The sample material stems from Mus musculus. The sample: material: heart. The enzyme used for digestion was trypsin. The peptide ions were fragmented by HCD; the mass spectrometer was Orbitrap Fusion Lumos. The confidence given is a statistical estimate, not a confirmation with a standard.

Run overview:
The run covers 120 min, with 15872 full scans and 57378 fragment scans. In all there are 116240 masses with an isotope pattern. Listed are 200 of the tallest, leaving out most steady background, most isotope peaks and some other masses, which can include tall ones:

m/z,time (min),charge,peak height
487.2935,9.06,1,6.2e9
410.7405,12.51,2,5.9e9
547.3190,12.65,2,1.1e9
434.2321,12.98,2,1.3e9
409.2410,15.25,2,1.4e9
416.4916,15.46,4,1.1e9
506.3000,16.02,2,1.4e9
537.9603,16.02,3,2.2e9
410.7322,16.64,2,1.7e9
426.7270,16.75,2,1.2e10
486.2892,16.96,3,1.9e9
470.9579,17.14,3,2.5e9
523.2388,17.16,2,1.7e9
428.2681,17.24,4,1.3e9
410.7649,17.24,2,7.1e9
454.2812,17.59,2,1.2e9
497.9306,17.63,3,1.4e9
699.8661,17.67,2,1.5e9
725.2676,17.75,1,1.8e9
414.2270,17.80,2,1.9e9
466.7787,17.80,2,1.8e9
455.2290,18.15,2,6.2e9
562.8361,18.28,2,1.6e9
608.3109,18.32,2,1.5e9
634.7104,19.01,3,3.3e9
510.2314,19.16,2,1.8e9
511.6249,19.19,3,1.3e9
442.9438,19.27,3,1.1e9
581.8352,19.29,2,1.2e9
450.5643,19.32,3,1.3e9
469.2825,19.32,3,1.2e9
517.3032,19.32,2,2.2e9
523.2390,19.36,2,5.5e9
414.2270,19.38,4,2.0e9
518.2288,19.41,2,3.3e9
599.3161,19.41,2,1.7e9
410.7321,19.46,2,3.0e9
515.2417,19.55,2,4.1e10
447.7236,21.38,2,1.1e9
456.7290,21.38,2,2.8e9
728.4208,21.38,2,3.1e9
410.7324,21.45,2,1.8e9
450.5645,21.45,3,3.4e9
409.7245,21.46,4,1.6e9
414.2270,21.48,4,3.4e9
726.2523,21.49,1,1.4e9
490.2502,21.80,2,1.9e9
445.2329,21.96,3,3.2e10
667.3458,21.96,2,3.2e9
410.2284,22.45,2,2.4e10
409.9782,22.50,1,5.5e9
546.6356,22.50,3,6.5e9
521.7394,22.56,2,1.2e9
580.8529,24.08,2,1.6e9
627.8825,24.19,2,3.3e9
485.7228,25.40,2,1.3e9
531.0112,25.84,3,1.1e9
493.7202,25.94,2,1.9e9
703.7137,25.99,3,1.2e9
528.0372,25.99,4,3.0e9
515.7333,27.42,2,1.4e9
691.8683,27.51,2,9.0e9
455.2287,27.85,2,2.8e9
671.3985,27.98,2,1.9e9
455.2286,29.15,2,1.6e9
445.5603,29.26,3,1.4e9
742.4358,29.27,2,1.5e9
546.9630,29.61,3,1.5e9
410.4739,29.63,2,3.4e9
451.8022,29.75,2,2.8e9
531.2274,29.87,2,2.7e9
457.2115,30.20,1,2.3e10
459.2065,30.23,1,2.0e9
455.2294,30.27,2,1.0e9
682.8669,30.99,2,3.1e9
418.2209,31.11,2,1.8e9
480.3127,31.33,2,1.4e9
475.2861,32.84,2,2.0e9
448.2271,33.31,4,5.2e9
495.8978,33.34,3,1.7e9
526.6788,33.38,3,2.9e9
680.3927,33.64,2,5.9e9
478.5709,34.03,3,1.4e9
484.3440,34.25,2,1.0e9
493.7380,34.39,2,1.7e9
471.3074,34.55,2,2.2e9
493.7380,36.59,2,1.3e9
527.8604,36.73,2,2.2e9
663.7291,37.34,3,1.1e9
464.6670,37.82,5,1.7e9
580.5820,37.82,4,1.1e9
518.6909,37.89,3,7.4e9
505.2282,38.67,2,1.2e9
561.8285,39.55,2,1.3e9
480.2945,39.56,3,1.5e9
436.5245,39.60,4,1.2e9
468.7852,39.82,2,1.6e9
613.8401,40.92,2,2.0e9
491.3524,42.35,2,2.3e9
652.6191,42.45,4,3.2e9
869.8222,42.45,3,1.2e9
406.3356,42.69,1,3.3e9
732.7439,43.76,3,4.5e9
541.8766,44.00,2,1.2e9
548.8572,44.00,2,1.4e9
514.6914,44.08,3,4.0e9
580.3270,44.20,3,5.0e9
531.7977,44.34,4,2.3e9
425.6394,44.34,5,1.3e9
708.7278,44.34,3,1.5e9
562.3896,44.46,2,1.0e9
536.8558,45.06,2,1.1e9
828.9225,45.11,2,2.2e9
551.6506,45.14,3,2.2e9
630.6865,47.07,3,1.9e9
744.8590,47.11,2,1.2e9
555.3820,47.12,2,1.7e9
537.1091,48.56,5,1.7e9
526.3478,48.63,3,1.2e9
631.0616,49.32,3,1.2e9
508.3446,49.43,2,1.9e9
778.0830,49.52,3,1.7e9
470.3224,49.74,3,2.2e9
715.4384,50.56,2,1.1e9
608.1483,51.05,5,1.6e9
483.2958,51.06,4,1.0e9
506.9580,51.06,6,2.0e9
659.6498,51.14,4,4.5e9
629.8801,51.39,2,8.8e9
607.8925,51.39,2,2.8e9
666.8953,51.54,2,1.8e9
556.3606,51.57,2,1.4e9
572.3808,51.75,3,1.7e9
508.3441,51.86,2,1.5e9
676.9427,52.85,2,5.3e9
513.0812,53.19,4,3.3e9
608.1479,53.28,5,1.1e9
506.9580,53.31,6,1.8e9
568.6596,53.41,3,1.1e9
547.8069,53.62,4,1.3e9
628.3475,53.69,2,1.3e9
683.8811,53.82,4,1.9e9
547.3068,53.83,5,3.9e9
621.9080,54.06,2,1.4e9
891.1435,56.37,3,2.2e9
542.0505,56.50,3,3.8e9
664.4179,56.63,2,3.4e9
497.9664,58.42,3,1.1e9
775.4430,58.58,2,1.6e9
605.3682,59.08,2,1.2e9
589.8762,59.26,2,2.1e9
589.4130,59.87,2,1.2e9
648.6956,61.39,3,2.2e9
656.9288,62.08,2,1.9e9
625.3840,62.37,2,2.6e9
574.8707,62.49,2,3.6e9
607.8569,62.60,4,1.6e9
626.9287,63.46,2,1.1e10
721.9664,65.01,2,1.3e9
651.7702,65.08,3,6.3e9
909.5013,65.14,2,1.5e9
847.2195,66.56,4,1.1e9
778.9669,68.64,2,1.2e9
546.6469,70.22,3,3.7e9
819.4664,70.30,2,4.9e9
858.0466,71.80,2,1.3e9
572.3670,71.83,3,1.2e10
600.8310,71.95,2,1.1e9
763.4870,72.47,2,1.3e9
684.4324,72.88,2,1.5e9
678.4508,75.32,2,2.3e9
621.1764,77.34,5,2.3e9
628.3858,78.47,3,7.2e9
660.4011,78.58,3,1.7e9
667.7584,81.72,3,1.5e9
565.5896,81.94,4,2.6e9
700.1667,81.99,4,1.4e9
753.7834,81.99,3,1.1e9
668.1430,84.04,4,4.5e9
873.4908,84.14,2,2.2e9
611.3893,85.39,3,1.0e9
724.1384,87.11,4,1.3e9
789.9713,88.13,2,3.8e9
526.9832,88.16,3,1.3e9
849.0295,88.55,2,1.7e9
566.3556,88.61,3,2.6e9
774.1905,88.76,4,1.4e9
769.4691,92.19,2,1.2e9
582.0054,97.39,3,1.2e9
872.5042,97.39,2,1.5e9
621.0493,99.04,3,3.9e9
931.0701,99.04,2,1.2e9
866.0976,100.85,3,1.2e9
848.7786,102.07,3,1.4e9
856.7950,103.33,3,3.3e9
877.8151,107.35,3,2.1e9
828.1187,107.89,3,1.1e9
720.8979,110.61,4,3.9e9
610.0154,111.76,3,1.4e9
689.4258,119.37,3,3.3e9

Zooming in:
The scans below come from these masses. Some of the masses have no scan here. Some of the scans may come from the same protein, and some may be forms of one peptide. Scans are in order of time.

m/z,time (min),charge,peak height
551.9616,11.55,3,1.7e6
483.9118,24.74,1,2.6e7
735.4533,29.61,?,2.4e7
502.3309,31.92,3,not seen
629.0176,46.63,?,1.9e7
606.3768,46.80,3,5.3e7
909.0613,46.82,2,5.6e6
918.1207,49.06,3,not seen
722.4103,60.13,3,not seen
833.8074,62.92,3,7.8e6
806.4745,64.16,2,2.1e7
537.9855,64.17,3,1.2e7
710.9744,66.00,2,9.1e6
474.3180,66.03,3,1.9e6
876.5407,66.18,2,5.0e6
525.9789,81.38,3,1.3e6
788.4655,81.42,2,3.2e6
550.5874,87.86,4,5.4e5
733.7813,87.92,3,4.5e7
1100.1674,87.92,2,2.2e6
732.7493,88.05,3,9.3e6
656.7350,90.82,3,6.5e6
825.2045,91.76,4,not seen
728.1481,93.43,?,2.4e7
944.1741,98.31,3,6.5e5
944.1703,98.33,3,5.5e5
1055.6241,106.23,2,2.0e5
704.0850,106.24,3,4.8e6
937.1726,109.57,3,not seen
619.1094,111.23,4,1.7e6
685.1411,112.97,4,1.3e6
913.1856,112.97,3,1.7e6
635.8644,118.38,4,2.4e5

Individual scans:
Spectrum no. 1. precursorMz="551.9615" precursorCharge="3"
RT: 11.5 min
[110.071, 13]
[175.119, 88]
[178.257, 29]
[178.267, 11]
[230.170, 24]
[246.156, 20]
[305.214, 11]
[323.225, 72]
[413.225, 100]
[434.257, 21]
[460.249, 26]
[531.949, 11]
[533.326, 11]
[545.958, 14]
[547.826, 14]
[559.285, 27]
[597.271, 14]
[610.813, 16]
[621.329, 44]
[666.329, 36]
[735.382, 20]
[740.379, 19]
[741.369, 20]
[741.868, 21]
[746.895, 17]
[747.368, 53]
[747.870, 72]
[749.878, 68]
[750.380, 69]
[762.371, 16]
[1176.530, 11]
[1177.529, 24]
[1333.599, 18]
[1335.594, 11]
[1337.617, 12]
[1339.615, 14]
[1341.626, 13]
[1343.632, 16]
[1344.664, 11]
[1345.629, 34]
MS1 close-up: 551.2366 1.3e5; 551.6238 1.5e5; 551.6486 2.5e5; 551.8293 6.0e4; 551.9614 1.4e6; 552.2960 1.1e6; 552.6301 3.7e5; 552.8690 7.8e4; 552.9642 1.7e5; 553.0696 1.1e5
Peptide: no reliable match

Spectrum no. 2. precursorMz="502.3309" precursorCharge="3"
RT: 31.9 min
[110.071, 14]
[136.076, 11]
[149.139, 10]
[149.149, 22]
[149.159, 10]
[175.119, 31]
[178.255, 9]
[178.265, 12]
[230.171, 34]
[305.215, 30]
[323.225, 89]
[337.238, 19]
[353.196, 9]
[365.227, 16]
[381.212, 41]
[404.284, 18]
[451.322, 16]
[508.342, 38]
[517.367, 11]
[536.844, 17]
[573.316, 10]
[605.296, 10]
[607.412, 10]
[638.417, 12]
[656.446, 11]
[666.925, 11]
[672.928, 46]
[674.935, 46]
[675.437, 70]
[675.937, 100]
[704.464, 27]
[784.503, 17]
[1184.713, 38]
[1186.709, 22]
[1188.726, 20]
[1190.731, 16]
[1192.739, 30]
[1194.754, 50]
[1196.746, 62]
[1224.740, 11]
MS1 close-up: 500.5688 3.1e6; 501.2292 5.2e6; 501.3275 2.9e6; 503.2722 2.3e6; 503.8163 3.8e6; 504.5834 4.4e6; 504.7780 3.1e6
Peptide: (+304.21)-VLRQPVGK(+304.21)
Certainty: 0.99
Source protein: Amine oxidase [flavin-containing] B (Maob, Q8BW75)
Peak labels: 451.322: y(1); 508.342: y(2); 607.412: y(3); 704.464: y(4); 404.284: b(1); 517.367: b(2); 337.238: b(3)++; 656.446: b(3)-NH3; 784.503: b(4)-NH3; 305.215: intact tag

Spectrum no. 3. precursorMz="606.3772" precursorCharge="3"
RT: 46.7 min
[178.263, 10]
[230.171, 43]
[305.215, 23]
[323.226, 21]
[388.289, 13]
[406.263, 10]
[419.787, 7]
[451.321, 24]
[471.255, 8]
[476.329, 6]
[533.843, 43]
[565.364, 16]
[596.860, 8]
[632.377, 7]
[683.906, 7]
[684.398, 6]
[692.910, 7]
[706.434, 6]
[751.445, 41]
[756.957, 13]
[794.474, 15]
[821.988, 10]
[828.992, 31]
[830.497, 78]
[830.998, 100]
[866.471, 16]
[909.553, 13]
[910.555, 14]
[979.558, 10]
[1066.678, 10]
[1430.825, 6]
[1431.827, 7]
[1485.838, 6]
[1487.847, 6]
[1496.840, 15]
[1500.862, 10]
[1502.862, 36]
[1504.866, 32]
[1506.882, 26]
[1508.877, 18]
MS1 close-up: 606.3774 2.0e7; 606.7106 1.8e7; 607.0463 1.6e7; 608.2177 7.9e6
Peptide: (+304.21)-TK(+304.21)IDWNK(+304.21)
Certainty: 0.99
Source protein: F-actin-capping protein subunit alpha-2 (Capza2, P47754) (or a close relative)
Peak labels: 451.321: y(1); 565.364: y(2); 751.445: y(3); 866.471: y(4); 979.558: y(5); 706.434: y(6)++; 406.263: b(1); 419.787: b(2)++; 476.329: b(3)++; 1066.678: b(4); 533.843: b(4)++; 683.906: b(6)++; 305.215: intact tag

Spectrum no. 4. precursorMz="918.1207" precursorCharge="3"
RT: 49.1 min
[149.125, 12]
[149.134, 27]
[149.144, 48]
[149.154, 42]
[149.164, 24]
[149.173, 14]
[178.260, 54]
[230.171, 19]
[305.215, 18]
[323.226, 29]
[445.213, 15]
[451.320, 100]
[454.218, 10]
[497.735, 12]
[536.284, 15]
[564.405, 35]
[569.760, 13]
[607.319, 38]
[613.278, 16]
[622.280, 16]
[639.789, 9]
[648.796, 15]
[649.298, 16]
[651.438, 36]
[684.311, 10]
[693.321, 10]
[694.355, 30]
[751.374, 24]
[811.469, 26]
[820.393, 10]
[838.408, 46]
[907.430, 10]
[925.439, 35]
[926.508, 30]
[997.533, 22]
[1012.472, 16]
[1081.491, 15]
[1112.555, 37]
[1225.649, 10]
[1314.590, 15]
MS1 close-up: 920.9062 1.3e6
Peptide: (+304.21)-C(+57.02)AASGSSSSGSAAAALDADC(+57.02)SLK(+304.21)
Certainty: 0.99
Source protein: Lysophosphatidylserine lipase ABHD12 (Abhd12, Q99LR1)
Peak labels: 451.320: y(1); 564.405: y(2); 651.438: y(3); 811.469: y(4); 997.533: y(6); 1112.555: y(7); 1225.649: y(8); 536.284: b(2); 607.319: b(3); 694.355: b(4); 751.374: b(5); 838.408: b(6); 925.439: b(7); 1012.472: b(8); 1314.590: b(12); 820.393: b(6)-H2O; 907.430: b(7)-H2O; 1081.491: b(9)-H2O; 305.215: intact tag

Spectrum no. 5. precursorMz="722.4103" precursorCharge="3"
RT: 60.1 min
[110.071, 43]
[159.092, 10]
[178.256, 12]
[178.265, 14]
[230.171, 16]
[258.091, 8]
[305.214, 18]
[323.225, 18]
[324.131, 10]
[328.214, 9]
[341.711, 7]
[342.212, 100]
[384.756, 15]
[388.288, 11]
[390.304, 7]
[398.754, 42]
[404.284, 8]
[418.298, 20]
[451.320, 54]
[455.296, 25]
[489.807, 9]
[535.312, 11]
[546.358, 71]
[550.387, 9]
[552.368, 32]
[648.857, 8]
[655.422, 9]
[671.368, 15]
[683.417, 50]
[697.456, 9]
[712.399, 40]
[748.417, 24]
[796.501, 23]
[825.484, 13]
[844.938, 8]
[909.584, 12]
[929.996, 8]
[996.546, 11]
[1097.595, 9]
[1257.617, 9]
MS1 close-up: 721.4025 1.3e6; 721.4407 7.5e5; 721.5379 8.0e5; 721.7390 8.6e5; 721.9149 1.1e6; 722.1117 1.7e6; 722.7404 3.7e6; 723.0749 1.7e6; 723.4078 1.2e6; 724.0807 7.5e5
Peptide: unknown
Several fragments fit a peptide of similar m/z: (+304.21)-IQHILC(+57.02)TGNLC(+57.02)TK(+304.21) (3+), giving 451.320: y(1); 546.358: b(2); 552.368: y(2); 683.417: b(3); 712.399: y(3); 796.501: b(4); 825.484: y(4); 909.584: b(5); 996.546: y(6); 1097.595: y(7); 1257.617: y(8)

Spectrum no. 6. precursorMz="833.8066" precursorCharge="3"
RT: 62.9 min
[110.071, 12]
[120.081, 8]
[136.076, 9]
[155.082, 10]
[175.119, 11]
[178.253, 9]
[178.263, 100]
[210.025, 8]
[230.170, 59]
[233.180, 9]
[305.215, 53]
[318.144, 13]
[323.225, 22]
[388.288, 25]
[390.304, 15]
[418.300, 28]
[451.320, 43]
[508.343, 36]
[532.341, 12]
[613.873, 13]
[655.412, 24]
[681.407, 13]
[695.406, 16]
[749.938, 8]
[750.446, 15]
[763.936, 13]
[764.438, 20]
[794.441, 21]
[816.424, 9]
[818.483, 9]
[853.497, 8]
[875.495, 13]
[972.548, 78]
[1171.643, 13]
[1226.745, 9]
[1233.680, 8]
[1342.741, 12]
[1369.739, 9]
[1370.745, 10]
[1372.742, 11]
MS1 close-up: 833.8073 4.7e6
Peptide: (+304.21)-INFDK(+304.21)YHPGYFGK(+304.21) with an M+1 precursor
Certainty: 0.99
Source protein: Large ribosomal subunit protein uL15 (Rpl27a, P14115)
Peak labels: 451.320: y(1); 508.343: y(2); 655.412: y(3); 818.483: y(4); 875.495: y(5); 972.548: y(6); 418.300: b(1); 532.341: b(2); 794.441: b(4); 1226.745: b(5); 613.873: b(5)++; 695.406: b(6)++; 763.936: b(7)++; 390.304: a(1); 155.082: internal PG; 318.144: internal PGY; 110.071: Imm-H; 120.081: Imm-F; 136.076: Imm-Y; 305.215: intact tag; 764.438: b(7)++ isotope

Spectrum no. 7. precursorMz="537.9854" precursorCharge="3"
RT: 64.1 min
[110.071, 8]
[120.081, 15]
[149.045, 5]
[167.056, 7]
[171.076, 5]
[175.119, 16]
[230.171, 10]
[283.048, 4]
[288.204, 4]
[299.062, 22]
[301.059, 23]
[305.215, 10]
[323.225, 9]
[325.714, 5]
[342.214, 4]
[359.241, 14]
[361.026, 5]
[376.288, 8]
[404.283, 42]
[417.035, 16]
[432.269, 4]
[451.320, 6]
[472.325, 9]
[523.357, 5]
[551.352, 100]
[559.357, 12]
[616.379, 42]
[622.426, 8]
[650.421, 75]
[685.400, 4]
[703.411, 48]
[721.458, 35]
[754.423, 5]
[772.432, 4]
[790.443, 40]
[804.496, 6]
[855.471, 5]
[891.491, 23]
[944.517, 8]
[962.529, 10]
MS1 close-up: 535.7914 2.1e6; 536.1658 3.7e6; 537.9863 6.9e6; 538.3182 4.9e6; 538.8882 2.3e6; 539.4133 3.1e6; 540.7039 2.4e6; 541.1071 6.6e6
Peptide: (+304.21)-VFVATSSGSIAIR
Certainty: 0.99
Source protein: SH3 domain-binding glutamic acid-rich protein (Sh3bgr, Q9WUZ7)
Peak labels: 175.119: y(1); 288.204: y(2); 359.241: y(3); 472.325: y(4); 559.357: y(5); 616.379: y(6); 703.411: y(7); 790.443: y(8); 891.491: y(9); 962.529: y(10); 404.283: b(1); 551.352: b(2); 650.421: b(3); 721.458: b(4); 342.214: y(3)-NH3; 685.400: y(7)-H2O; 772.432: y(8)-H2O; 944.517: y(10)-H2O; 804.496: b(5)-H2O; 376.288: a(1); 523.357: a(2); 622.426: a(3); 120.081: Imm-F; 305.215: intact tag

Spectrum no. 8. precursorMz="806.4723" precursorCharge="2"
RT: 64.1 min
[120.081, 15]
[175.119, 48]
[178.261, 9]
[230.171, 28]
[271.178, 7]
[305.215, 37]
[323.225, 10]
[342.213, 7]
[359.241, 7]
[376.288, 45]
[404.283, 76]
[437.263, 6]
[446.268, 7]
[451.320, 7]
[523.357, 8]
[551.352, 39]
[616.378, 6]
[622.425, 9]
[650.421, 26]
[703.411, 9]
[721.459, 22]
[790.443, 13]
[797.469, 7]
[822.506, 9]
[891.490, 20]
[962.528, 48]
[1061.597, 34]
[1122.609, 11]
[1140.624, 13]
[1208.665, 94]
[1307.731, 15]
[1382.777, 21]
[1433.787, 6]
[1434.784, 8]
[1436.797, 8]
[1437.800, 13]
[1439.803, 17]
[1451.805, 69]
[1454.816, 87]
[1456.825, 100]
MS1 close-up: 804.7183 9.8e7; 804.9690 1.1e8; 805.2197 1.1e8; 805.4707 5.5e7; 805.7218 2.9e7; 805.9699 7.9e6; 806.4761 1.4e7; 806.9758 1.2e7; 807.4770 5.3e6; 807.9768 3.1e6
Same neutral mass as scan 7, at another charge and at about the same time. Recurring here: scan 7's b(4), y(1), y(3), y(6), y(7), y(8), y(9) and y(10).
Peptide: (+304.21)-VFVATSSGSIAIR
Certainty: 0.99
Source protein: SH3 domain-binding glutamic acid-rich protein (Sh3bgr, Q9WUZ7)
Peak labels: 175.119: y(1); 359.241: y(3); 616.378: y(6); 703.411: y(7); 790.443: y(8); 891.490: y(9); 962.528: y(10); 1061.597: y(11); 1208.665: y(12); 404.283: b(1); 551.352: b(2); 650.421: b(3); 721.459: b(4); 822.506: b(5); 1140.624: b(9); 271.178: y(2)-NH3; 342.213: y(3)-NH3; 1122.609: b(9)-H2O; 376.288: a(1); 523.357: a(2); 622.425: a(3); 797.469: prec-H2O++; 120.081: Imm-F; 305.215: intact tag

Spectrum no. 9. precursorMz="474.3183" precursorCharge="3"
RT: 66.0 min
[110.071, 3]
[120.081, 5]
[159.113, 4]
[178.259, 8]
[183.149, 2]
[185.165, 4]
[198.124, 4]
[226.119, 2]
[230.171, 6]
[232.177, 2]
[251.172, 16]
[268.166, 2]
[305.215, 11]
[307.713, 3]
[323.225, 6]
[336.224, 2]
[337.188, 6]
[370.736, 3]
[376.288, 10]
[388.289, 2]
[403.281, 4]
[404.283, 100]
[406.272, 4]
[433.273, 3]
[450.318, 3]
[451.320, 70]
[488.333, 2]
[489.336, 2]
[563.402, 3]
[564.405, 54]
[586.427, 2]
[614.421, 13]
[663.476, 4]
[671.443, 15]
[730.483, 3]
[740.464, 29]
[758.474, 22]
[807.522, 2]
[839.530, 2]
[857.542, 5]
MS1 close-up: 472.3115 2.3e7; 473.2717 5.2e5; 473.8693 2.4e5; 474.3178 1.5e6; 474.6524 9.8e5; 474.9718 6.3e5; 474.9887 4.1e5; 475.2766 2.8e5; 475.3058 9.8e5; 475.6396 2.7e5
Peptide: (+304.21)-VPLGSVIK(+304.21)
Certainty: 0.99
Source protein: Amine oxidase [flavin-containing] B (Maob, Q8BW75)
Peak labels: 451.320: y(1); 564.405: y(2); 663.476: y(3); 807.522: y(5); 404.283: b(1); 614.421: b(3); 671.443: b(4); 758.474: b(5); 857.542: b(6); 740.464: b(5)-H2O; 839.530: b(6)-H2O; 376.288: a(1); 586.427: a(3); 730.483: a(5); 268.166: internal PLG; 305.215: intact tag

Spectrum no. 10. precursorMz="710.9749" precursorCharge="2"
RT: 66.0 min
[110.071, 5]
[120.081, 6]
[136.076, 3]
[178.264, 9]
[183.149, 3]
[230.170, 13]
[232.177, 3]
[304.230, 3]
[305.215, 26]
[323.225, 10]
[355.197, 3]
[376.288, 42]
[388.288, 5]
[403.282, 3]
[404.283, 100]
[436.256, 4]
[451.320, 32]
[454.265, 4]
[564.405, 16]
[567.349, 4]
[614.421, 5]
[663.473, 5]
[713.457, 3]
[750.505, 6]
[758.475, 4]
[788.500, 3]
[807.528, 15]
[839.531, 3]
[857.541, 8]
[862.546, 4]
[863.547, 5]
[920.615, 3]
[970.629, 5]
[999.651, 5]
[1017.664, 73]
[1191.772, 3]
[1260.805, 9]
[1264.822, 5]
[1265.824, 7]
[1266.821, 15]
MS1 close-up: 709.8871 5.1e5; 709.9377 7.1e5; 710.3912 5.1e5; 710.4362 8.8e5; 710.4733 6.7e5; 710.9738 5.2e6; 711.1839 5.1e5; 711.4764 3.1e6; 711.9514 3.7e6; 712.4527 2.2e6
The same neutral mass as scan 9, in a different charge state and at about the same time. Shared peaks include that scan's b(1), b(3), b(5), b(6), y(1), y(2), y(3) and y(5).
Peptide: (+304.21)-VPLGSVIK(+304.21)
Certainty: 0.99
Source protein: Amine oxidase [flavin-containing] B (Maob, Q8BW75)
Peak labels: 451.320: y(1); 564.405: y(2); 663.473: y(3); 750.505: y(4); 807.528: y(5); 920.615: y(6); 1017.664: y(7); 404.283: b(1); 614.421: b(3); 758.475: b(5); 857.541: b(6); 970.629: b(7); 999.651: y(7)-H2O; 839.531: b(6)-H2O; 376.288: a(1); 355.197: internal PLGS; 454.265: internal PLGSV; 567.349: internal PLGSVI; 305.215: intact tag

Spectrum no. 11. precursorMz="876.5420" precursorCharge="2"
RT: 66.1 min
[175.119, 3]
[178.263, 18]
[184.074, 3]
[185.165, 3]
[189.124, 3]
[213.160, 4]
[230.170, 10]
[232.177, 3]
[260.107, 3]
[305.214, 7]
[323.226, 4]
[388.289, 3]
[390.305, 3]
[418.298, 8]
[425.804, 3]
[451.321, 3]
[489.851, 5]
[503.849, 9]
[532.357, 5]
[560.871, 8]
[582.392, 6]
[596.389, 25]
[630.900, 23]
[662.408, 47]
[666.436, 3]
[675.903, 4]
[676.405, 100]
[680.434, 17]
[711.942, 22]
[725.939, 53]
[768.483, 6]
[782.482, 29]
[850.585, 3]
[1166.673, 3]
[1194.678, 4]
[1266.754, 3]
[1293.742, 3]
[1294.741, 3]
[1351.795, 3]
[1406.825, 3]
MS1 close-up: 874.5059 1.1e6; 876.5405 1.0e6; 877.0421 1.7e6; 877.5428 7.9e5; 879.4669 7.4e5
Peptide: (+304.21)-IK(+304.21)GVGGAC(+57.02)VLVA
Certainty: 0.99
Source protein: Large ribosomal subunit protein uL15 (Rpl27a, P14115)
Peak labels: 189.124: y(2); 418.298: b(1); 560.871: b(6)++; 596.389: b(7)++; 1351.795: b(8); 676.405: b(8)++; 725.939: b(9)++; 782.482: b(10)++; 390.305: a(1); 185.165: internal VL-CO; 213.160: internal VL; 260.107: internal C(+57.02)V; 305.214: intact tag

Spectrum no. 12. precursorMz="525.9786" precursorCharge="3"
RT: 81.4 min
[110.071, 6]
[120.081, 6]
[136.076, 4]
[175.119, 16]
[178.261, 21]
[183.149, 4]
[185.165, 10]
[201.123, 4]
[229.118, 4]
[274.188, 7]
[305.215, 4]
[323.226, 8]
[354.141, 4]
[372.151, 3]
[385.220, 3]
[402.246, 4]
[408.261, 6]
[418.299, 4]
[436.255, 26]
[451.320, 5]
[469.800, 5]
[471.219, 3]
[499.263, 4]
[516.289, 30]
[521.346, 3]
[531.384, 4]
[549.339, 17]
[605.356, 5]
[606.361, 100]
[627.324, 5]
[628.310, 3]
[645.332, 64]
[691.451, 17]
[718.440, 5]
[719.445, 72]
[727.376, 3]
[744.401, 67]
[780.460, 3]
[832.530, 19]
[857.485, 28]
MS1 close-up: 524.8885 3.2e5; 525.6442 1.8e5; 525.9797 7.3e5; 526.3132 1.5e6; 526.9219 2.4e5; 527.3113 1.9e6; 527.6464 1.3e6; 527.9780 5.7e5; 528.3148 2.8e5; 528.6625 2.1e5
Peptide: (+304.21)-MLGILVENQVR
Certainty: 0.99
Source protein: D-glutamate cyclase, mitochondrial (Dglucy, Q8BH86)
Peak labels: 175.119: y(1); 274.188: y(2); 402.246: y(3); 516.289: y(4); 645.332: y(5); 744.401: y(6); 857.485: y(7); 436.255: b(1); 549.339: b(2); 606.361: b(3); 719.445: b(4); 832.530: b(5); 385.220: y(3)-NH3; 499.263: y(4)-NH3; 627.324: y(5)-H2O; 628.310: y(5)-NH3; 727.376: y(6)-NH3; 408.261: a(1); 521.346: a(2); 691.451: a(4); 201.123: internal VE-CO; 229.118: internal VE; 354.141: internal ENQ-H2O; 372.151: internal ENQ; 471.219: internal VENQ; 305.215: intact tag

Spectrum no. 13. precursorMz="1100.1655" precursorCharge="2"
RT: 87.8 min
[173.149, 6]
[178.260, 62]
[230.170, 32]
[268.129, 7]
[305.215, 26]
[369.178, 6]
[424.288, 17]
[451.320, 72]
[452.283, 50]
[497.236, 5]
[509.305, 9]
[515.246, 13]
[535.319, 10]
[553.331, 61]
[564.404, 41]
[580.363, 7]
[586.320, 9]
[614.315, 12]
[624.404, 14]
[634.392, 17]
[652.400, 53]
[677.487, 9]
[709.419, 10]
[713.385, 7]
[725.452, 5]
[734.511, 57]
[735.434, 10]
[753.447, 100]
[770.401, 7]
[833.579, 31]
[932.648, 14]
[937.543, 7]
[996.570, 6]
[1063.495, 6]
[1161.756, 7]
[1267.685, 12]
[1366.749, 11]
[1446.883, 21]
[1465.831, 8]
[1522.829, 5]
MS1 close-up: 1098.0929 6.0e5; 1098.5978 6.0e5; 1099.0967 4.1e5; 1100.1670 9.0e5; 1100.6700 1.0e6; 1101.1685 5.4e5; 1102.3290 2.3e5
Peptide: (+304.21)-FTVTPSTTQVVGILK(+304.21)
Certainty: 0.99
Source protein: F-actin-capping protein subunit alpha-2 (Capza2, P47754)
Peak labels: 451.320: y(1); 564.404: y(2); 677.487: y(3); 734.511: y(4); 833.579: y(5); 932.648: y(6); 1161.756: y(8); 1446.883: y(11); 452.283: b(1); 553.331: b(2); 652.400: b(3); 753.447: b(4); 1267.685: b(9); 1366.749: b(10); 1465.831: b(11); 535.319: b(2)-H2O; 634.392: b(3)-H2O; 735.434: b(4)-H2O; 424.288: a(1); 624.404: a(3); 725.452: a(4); 515.246: internal PSTTQ; 614.315: internal PSTTQV; 305.215: intact tag

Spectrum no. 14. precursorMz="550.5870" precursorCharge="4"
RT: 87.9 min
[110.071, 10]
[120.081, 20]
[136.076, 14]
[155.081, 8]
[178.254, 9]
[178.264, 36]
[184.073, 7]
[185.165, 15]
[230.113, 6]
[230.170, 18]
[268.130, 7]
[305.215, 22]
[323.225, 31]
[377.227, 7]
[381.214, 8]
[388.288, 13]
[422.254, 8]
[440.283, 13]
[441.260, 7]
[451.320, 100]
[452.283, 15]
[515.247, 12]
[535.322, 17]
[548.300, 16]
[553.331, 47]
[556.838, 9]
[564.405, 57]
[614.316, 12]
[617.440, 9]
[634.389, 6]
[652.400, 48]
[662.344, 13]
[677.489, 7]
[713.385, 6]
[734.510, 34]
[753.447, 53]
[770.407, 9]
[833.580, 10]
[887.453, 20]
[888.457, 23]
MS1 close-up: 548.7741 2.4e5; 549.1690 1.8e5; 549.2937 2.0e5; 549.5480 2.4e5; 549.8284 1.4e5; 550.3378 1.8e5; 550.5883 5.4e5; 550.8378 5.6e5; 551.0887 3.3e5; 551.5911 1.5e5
The same neutral mass as scan 13, at another charge and at about the same time. The peaks in common include scan 13's b(2), b(3), b(4), y(1), y(2), y(3), y(4) and y(5).
Peptide: (+304.21)-FTVTPSTTQVVGILK(+304.21)
Certainty: 0.99
Source protein: F-actin-capping protein subunit alpha-2 (Capza2, P47754)
Peak labels: 451.320: y(1); 564.405: y(2); 677.489: y(3); 734.510: y(4); 833.580: y(5); 452.283: b(1); 553.331: b(2); 652.400: b(3); 753.447: b(4); 535.322: b(2)-H2O; 634.389: b(3)-H2O; 230.113: internal TQ; 515.247: internal PSTTQ; 614.316: internal PSTTQV; 120.081: Imm-F; 305.215: intact tag

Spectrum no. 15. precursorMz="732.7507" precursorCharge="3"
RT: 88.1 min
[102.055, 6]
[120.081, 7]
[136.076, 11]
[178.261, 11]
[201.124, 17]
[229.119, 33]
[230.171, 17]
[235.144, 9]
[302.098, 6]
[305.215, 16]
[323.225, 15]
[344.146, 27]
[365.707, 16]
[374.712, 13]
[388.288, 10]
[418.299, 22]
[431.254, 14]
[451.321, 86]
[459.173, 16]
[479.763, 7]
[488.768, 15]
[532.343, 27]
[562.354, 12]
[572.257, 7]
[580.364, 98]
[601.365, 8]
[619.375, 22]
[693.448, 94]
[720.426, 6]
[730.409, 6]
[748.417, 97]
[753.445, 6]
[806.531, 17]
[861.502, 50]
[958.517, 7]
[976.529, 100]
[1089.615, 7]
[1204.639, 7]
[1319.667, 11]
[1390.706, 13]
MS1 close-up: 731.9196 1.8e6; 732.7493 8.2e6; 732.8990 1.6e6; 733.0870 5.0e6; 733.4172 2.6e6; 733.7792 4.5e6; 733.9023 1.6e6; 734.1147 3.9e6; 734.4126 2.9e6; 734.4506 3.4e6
Peptide: (+304.21)-LNSELDLDDAILEK(+304.21)
Certainty: 0.99
Source protein: Required for meiotic nuclear division protein 1 homolog (Rmnd1, Q8CI78)
Peak labels: 451.321: y(1); 580.364: y(2); 693.448: y(3); 806.531: y(4); 418.299: b(1); 532.343: b(2); 619.375: b(3); 748.417: b(4); 861.502: b(5); 976.529: b(6); 1089.615: b(7); 1204.639: b(8); 1319.667: b(9); 1390.706: b(10); 562.354: y(2)-H2O; 601.365: b(3)-H2O; 730.409: b(4)-H2O; 958.517: b(6)-H2O; 720.426: a(4); 201.124: internal LD-CO; 229.119: internal LD; 302.098: internal DDA; 344.146: internal DLD; 459.173: internal DLDD; 102.055: Imm-E; 305.215: intact tag

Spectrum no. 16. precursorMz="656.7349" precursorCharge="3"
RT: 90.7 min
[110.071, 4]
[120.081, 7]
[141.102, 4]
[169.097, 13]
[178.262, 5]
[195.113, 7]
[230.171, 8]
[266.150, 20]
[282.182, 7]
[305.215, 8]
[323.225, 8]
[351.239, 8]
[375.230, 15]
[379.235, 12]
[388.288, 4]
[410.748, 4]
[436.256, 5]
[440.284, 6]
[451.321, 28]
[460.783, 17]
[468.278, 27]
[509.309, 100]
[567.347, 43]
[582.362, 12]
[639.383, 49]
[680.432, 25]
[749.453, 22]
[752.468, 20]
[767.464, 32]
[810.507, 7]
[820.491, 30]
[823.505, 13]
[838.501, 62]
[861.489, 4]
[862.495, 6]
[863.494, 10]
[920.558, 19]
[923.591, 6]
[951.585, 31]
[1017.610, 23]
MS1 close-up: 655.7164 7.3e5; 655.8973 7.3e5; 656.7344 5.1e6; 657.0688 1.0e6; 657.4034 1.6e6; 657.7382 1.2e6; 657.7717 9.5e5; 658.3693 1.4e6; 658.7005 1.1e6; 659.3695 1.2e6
Peptide: (+304.21)-YVISAIPPALGMK(+304.21)
Certainty: 0.99
Source protein: Amine oxidase [flavin-containing] B (Maob, Q8BW75)
Peak labels: 451.321: y(1); 582.362: y(2); 639.383: y(3); 752.468: y(4); 823.505: y(5); 920.558: y(6); 460.783: y(6)++; 1017.610: y(7); 509.309: y(7)++; 468.278: b(1); 567.347: b(2); 680.432: b(3); 767.464: b(4); 838.501: b(5); 951.585: b(6); 749.453: b(4)-H2O; 820.491: b(5)-H2O; 440.284: a(1); 810.507: a(5); 923.591: a(6); 141.102: internal PA-CO; 169.097: internal PA; 195.113: internal PP; 266.150: internal PPA; 282.182: internal AIP; 379.235: internal AIPP; 436.256: internal PPALG; 305.215: intact tag

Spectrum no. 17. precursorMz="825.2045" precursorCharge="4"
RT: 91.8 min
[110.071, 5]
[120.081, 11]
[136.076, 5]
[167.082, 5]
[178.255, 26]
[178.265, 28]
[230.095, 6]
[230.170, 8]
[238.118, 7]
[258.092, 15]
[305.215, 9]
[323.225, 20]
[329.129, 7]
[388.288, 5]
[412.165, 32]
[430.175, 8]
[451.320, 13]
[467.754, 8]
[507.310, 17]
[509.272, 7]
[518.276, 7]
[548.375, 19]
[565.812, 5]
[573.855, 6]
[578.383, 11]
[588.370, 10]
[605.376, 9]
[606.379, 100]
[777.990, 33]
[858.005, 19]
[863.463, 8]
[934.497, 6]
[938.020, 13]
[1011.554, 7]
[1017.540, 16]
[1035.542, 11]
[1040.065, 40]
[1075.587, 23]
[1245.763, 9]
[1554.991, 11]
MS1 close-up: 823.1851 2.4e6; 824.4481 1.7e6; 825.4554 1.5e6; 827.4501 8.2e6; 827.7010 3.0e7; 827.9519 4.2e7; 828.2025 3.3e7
Peptide: (+304.21)-TTVPC(+57.02)ATIAGFC(+57.02)C(+57.02)PLVVTMRPIPK(+304.21)
Certainty: 0.99
Source protein: D-glutamate cyclase, mitochondrial (Dglucy, Q8BH86)
Peak labels: 451.320: y(1); 548.375: y(2); 573.855: y(7)++; 1245.763: y(8); 777.990: y(11)++; 858.005: y(12)++; 938.020: y(13)++; 1011.554: y(14)++; 1040.065: y(15)++; 1075.587: y(16)++; 507.310: b(2); 606.379: b(3); 863.463: b(5); 934.497: b(6); 1035.542: b(7); 588.370: b(3)-H2O; 1017.540: b(7)-H2O; 578.383: a(3); 230.095: internal PC(+57.02)-CO; 258.092: internal PC(+57.02); 329.129: internal PC(+57.02)A; 430.175: internal PC(+57.02)AT; 120.081: Imm-F; 305.215: intact tag

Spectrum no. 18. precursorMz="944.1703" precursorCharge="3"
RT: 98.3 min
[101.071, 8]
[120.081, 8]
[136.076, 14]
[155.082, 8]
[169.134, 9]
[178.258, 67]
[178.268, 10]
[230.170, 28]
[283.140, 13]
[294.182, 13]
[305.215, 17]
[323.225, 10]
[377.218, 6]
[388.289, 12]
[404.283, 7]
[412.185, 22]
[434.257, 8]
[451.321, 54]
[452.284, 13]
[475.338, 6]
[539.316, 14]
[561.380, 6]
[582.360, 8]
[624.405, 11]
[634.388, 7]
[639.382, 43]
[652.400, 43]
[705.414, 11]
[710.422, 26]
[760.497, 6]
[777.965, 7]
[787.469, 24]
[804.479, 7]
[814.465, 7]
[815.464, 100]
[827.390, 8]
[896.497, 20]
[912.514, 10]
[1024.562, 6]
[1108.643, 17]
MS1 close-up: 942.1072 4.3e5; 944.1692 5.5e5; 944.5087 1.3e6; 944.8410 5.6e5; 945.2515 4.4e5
Peptide: (+304.21)-FSLYPPVPGQESSLQWAGMK(+304.21)
Certainty: 0.90
Source protein: Small ribosomal subunit protein uS11m (Mrps11, Q9DCA2)
Peak labels: 451.321: y(1); 582.360: y(2); 639.382: y(3); 710.422: y(4); 896.497: y(5); 1024.562: y(6); 452.284: b(1); 539.316: b(2); 652.400: b(3); 815.464: b(4); 912.514: b(5); 1108.643: b(7); 634.388: b(3)-H2O; 624.405: a(3); 787.469: a(4); 155.082: internal PG; 283.140: internal PGQ; 294.182: internal PPV; 412.185: internal PGQE; 101.071: Imm-Q; 120.081: Imm-F; 136.076: Imm-Y; 305.215: intact tag

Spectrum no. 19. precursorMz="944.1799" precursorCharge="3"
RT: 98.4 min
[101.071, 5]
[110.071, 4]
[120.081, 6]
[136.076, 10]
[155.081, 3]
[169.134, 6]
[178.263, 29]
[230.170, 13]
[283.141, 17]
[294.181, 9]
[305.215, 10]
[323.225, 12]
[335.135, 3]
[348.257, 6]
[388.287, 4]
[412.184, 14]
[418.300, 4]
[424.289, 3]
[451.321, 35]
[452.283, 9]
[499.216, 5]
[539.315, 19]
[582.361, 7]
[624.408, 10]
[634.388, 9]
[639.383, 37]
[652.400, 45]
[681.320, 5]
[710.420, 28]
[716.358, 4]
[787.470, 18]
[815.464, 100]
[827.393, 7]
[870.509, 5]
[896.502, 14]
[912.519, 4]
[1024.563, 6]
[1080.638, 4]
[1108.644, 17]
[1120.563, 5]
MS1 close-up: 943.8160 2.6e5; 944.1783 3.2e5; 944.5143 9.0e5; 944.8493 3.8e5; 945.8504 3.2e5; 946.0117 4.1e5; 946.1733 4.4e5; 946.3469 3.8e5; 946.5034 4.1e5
Same precursor as scan 18 and at about the same time. The peaks in common include that scan's b(5), b(7), y(1), y(2), y(3), y(4), y(5) and y(6).
Peptide: (+304.21)-FSLYPPVPGQESSLQWAGMK(+304.21)
Certainty: 0.99
Source protein: Small ribosomal subunit protein uS11m (Mrps11, Q9DCA2)
Peak labels: 451.321: y(1); 582.361: y(2); 639.383: y(3); 710.420: y(4); 896.502: y(5); 1024.563: y(6); 452.283: b(1); 539.315: b(2); 652.400: b(3); 815.464: b(4); 912.519: b(5); 1108.644: b(7); 634.388: b(3)-H2O; 424.289: a(1); 624.408: a(3); 787.470: a(4); 1080.638: a(7); 155.081: internal PG; 283.141: internal PGQ; 294.181: internal PPV; 412.184: internal PGQE; 499.216: internal PGQES; 101.071: Imm-Q; 120.081: Imm-F; 136.076: Imm-Y; 305.215: intact tag

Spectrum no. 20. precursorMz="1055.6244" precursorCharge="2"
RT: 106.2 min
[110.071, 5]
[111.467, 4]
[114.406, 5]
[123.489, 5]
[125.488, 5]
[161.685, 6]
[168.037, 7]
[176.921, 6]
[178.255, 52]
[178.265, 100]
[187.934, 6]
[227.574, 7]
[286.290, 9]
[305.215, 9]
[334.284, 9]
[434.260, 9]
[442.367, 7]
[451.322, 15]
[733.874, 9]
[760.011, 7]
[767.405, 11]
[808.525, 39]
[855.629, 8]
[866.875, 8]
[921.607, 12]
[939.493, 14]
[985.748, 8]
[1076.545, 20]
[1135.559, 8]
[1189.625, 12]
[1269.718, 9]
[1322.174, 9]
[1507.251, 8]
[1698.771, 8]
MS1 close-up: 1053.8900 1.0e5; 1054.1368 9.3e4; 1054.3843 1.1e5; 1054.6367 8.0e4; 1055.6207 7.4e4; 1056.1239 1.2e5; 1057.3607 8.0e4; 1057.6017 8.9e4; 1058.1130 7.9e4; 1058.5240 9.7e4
Peptide: (+304.21)-EWFTAHIIPFLK(+304.21)
Certainty: 0.99
Source protein: Palmitoyl-protein thioesterase 1 (Ppt1, O88531)
Peak labels: 451.322: y(1); 808.525: y(4); 921.607: y(5); 434.260: b(1); 767.405: b(3); 939.493: b(5); 1076.545: b(6); 1189.625: b(7); 110.071: Imm-H; 305.215: intact tag

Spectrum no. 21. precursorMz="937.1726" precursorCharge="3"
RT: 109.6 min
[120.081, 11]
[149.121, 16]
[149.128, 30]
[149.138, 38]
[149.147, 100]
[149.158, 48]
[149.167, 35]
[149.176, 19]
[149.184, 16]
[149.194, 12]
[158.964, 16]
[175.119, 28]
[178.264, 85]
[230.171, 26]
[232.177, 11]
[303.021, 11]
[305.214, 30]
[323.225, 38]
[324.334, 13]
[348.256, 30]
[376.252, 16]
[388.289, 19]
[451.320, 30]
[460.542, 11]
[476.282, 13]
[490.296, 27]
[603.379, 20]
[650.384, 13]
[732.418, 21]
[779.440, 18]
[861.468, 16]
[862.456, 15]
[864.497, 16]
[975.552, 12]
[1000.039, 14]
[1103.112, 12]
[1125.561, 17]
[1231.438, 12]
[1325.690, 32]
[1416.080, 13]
Peptide: (+304.21)-ANLEELYDK(+304.21)TC(+57.02)QFLSITR
Certainty: 0.99
Source protein: Required for meiotic nuclear division protein 1 homolog (Rmnd1, Q8CI78)
Peak labels: 175.119: y(1); 476.282: y(4); 864.497: y(7); 1125.561: y(9); 779.440: y(10)++; 376.252: b(1); 490.296: b(2); 603.379: b(3); 732.418: b(4); 861.468: b(5); 348.256: a(1); 120.081: Imm-F; 305.214: intact tag

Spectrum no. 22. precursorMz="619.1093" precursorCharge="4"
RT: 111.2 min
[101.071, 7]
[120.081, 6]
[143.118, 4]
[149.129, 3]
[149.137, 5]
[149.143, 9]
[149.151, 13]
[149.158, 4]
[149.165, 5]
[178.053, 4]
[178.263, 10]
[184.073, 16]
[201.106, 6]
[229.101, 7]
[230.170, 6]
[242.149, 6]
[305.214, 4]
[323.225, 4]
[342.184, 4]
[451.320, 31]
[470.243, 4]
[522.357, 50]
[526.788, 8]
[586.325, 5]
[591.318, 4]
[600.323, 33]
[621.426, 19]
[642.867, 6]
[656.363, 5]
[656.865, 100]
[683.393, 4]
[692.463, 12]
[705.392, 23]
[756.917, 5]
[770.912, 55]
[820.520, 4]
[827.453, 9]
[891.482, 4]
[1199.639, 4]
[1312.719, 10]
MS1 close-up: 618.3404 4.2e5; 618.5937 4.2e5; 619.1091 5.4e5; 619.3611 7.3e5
Peptide: (+304.21)-RVDFETFLPMLQAVAK(+304.21)
Certainty: 0.99
Source protein: Myosin light chain 6B (Myl6b, Q8CI43)
Peak labels: 451.320: y(1); 522.357: y(2); 621.426: y(3); 692.463: y(4); 820.520: y(5); 526.788: b(6)++; 1199.639: b(7); 600.323: b(7)++; 1312.719: b(8); 656.865: b(8)++; 705.392: b(9)++; 770.912: b(10)++; 827.453: b(11)++; 891.482: b(12)++; 591.318: b(7)-H2O++; 201.106: internal PM-CO; 229.101: internal PM; 242.149: internal LQ; 342.184: internal LPM; 470.243: internal PMLQ; 101.071: Imm-Q; 120.081: Imm-F; 305.214: intact tag

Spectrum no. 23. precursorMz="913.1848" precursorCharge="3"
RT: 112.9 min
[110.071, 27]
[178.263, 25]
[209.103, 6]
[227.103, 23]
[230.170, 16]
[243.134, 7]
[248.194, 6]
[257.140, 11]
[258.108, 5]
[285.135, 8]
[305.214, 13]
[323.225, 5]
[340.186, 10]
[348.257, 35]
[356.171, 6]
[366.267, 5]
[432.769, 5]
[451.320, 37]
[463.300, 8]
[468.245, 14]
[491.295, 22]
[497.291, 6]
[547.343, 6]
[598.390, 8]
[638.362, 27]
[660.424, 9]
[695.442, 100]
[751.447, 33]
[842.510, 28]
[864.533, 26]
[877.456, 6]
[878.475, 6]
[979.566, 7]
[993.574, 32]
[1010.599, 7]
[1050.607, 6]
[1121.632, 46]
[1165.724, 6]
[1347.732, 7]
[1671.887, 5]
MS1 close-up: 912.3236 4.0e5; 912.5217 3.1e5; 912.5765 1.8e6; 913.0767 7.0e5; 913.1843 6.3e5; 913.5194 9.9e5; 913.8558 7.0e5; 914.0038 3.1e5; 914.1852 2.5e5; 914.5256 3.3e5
Peptide: (+304.21)-WFLLEQPEIQVAHFPFK(+304.21)
Certainty: 0.99
Source protein: Alpha-2-antiplasmin (Serpinf2, Q61247)
Peak labels: 451.320: y(1); 598.390: y(2); 695.442: y(3); 842.510: y(4); 979.566: y(5); 1050.607: y(6); 491.295: b(1); 638.362: b(2); 751.447: b(3); 864.533: b(4); 993.574: b(5); 1121.632: b(6); 1347.732: b(8); 463.300: a(1); 209.103: internal AH; 227.103: internal PE; 243.134: internal LE; 257.140: internal HF-CO; 258.108: internal EQ; 285.135: internal HF; 340.186: internal PEI; 356.171: internal AHF; 468.245: internal LEQP; 110.071: Imm-H; 305.214: intact tag

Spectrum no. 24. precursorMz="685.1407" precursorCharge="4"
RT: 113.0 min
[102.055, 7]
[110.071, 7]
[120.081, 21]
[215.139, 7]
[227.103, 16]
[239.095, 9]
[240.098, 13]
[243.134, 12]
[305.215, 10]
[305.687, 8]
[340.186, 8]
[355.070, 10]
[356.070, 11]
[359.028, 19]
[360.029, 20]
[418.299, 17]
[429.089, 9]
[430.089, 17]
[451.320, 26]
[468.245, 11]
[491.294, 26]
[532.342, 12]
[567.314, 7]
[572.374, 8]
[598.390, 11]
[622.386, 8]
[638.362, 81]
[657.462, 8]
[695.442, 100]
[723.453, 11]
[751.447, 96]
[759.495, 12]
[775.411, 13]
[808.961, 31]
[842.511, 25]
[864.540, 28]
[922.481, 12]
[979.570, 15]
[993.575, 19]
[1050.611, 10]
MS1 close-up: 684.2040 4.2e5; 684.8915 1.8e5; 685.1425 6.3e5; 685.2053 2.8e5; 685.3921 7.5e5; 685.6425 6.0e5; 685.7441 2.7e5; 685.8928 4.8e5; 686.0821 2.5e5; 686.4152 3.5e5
The same neutral mass as scan 23, at another charge and at about the same time. Recurring here: that scan's b(3), b(5), y(1), y(2), y(3), y(4), y(5) and y(6).
Peptide: (+304.21)-WFLLEQPEIQVAHFPFK(+304.21)
Certainty: 0.99
Source protein: Alpha-2-antiplasmin (Serpinf2, Q61247)
Peak labels: 451.320: y(1); 598.390: y(2); 695.442: y(3); 842.511: y(4); 979.570: y(5); 1050.611: y(6); 808.961: y(11)++; 491.294: b(1); 638.362: b(2); 751.447: b(3); 993.575: b(5); 723.453: a(3); 215.139: internal LE-CO; 227.103: internal PE; 243.134: internal LE; 340.186: internal PEI; 468.245: internal LEQP; 567.314: internal PEIQV; 102.055: Imm-E; 110.071: Imm-H; 120.081: Imm-F; 305.215: intact tag

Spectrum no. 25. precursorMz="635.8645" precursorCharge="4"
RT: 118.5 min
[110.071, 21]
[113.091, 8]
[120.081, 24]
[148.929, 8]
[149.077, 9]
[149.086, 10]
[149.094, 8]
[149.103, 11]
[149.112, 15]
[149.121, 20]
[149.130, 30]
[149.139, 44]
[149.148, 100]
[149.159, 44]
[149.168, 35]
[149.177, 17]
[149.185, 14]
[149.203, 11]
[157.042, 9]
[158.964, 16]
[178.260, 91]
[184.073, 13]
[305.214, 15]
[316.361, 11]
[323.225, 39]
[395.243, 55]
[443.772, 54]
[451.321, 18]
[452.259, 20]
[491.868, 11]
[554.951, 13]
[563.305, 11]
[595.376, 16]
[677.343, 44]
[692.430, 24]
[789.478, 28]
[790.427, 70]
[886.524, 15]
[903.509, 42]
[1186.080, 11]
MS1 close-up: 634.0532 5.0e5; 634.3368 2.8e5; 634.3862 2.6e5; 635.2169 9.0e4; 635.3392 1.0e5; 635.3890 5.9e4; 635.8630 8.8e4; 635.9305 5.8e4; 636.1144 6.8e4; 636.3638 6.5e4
Peptide: (+304.21)-EENIIYSFLGLAPPPGSK(+304.21)
Certainty: 0.99
Source protein: SH3 domain-binding glutamic acid-rich protein (Sh3bgr, Q9WUZ7)
Peak labels: 451.321: y(1); 595.376: y(3); 692.430: y(4); 789.478: y(5); 395.243: y(5)++; 886.524: y(6); 443.772: y(6)++; 563.305: b(2); 677.343: b(3); 790.427: b(4); 903.509: b(5); 120.081: Imm-F; 305.214: intact tag

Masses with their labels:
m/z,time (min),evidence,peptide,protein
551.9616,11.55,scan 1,unlabelled,-
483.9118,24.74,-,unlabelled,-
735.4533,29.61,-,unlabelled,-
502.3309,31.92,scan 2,(+304.21)-VLRQPVGK(+304.21),Maob
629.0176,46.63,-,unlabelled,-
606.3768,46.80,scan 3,(+304.21)-TK(+304.21)IDWNK(+304.21),Capza2 (or a close relative)
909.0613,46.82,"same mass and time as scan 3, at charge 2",(+304.21)-TK(+304.21)IDWNK(+304.21),Capza2 (or a close relative)
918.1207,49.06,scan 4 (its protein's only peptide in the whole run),(+304.21)-C(+57.02)AASGSSSSGSAAAALDADC(+57.02)SLK(+304.21),Abhd12 (rests on one peptide)
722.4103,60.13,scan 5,unlabelled,-
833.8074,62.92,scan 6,(+304.21)-INFDK(+304.21)YHPGYFGK(+304.21) with an M+1 precursor,Rpl27a
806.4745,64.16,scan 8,(+304.21)-VFVATSSGSIAIR,Sh3bgr
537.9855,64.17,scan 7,(+304.21)-VFVATSSGSIAIR,Sh3bgr
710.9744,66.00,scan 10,(+304.21)-VPLGSVIK(+304.21),Maob
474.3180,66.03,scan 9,(+304.21)-VPLGSVIK(+304.21),Maob
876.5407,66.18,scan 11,(+304.21)-IK(+304.21)GVGGAC(+57.02)VLVA,Rpl27a
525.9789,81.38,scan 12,(+304.21)-MLGILVENQVR,Dglucy
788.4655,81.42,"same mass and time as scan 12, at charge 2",(+304.21)-MLGILVENQVR,Dglucy
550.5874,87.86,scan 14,(+304.21)-FTVTPSTTQVVGILK(+304.21),Capza2
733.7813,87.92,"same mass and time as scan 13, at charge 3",(+304.21)-FTVTPSTTQVVGILK(+304.21),Capza2
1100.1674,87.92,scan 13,(+304.21)-FTVTPSTTQVVGILK(+304.21),Capza2
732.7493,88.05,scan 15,(+304.21)-LNSELDLDDAILEK(+304.21),Rmnd1
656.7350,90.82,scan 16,(+304.21)-YVISAIPPALGMK(+304.21),Maob
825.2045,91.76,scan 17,(+304.21)-TTVPC(+57.02)ATIAGFC(+57.02)C(+57.02)PLVVTMRPIPK(+304.21),Dglucy
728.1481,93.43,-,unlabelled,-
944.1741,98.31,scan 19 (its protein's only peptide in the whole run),(+304.21)-FSLYPPVPGQESSLQWAGMK(+304.21),Mrps11 (rests on one peptide)
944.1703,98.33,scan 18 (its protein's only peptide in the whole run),(+304.21)-FSLYPPVPGQESSLQWAGMK(+304.21),Mrps11 (rests on one peptide)
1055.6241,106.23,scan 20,(+304.21)-EWFTAHIIPFLK(+304.21),Ppt1
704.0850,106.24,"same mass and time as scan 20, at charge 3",(+304.21)-EWFTAHIIPFLK(+304.21),Ppt1
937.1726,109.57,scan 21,(+304.21)-ANLEELYDK(+304.21)TC(+57.02)QFLSITR,Rmnd1
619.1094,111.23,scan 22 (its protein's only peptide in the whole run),(+304.21)-RVDFETFLPMLQAVAK(+304.21),Myl6b (rests on one peptide)
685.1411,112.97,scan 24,(+304.21)-WFLLEQPEIQVAHFPFK(+304.21),Serpinf2
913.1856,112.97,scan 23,(+304.21)-WFLLEQPEIQVAHFPFK(+304.21),Serpinf2
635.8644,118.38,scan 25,(+304.21)-EENIIYSFLGLAPPPGSK(+304.21),Sh3bgr

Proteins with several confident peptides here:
- Scans 2, 9, 10 and 16: 3 peptides of Amine oxidase [flavin-containing] B (Maob, Q8BW75). These scans cover residues 259-271, 289-296 and 413-420 of its 520 residues.
- Scans 3, 13 and 14: 2 peptides of F-actin-capping protein subunit alpha-2 (Capza2, P47754). These scans cover residues 179-193 and 267-273 of its 286 residues. 1 of the peptides could also come from a close relative.
- Scans 6 and 11: 2 peptides of Large ribosomal subunit protein uL15 (Rpl27a, P14115). These scans cover residues 43-55 and 137-148 of its 148 residues.
- Scans 7, 8 and 25: 2 peptides of SH3 domain-binding glutamic acid-rich protein (Sh3bgr, Q9WUZ7). These scans cover residues 5-17 and 87-104 of its 214 residues.
- Scans 12 and 17: 2 peptides of D-glutamate cyclase, mitochondrial (Dglucy, Q8BH86). These scans cover residues 150-173 and 572-582 of its 617 residues.
- Scans 15 and 21: 2 peptides of Required for meiotic nuclear division protein 1 homolog (Rmnd1, Q8CI78). These scans cover residues 290-303 and 381-398 of its 450 residues.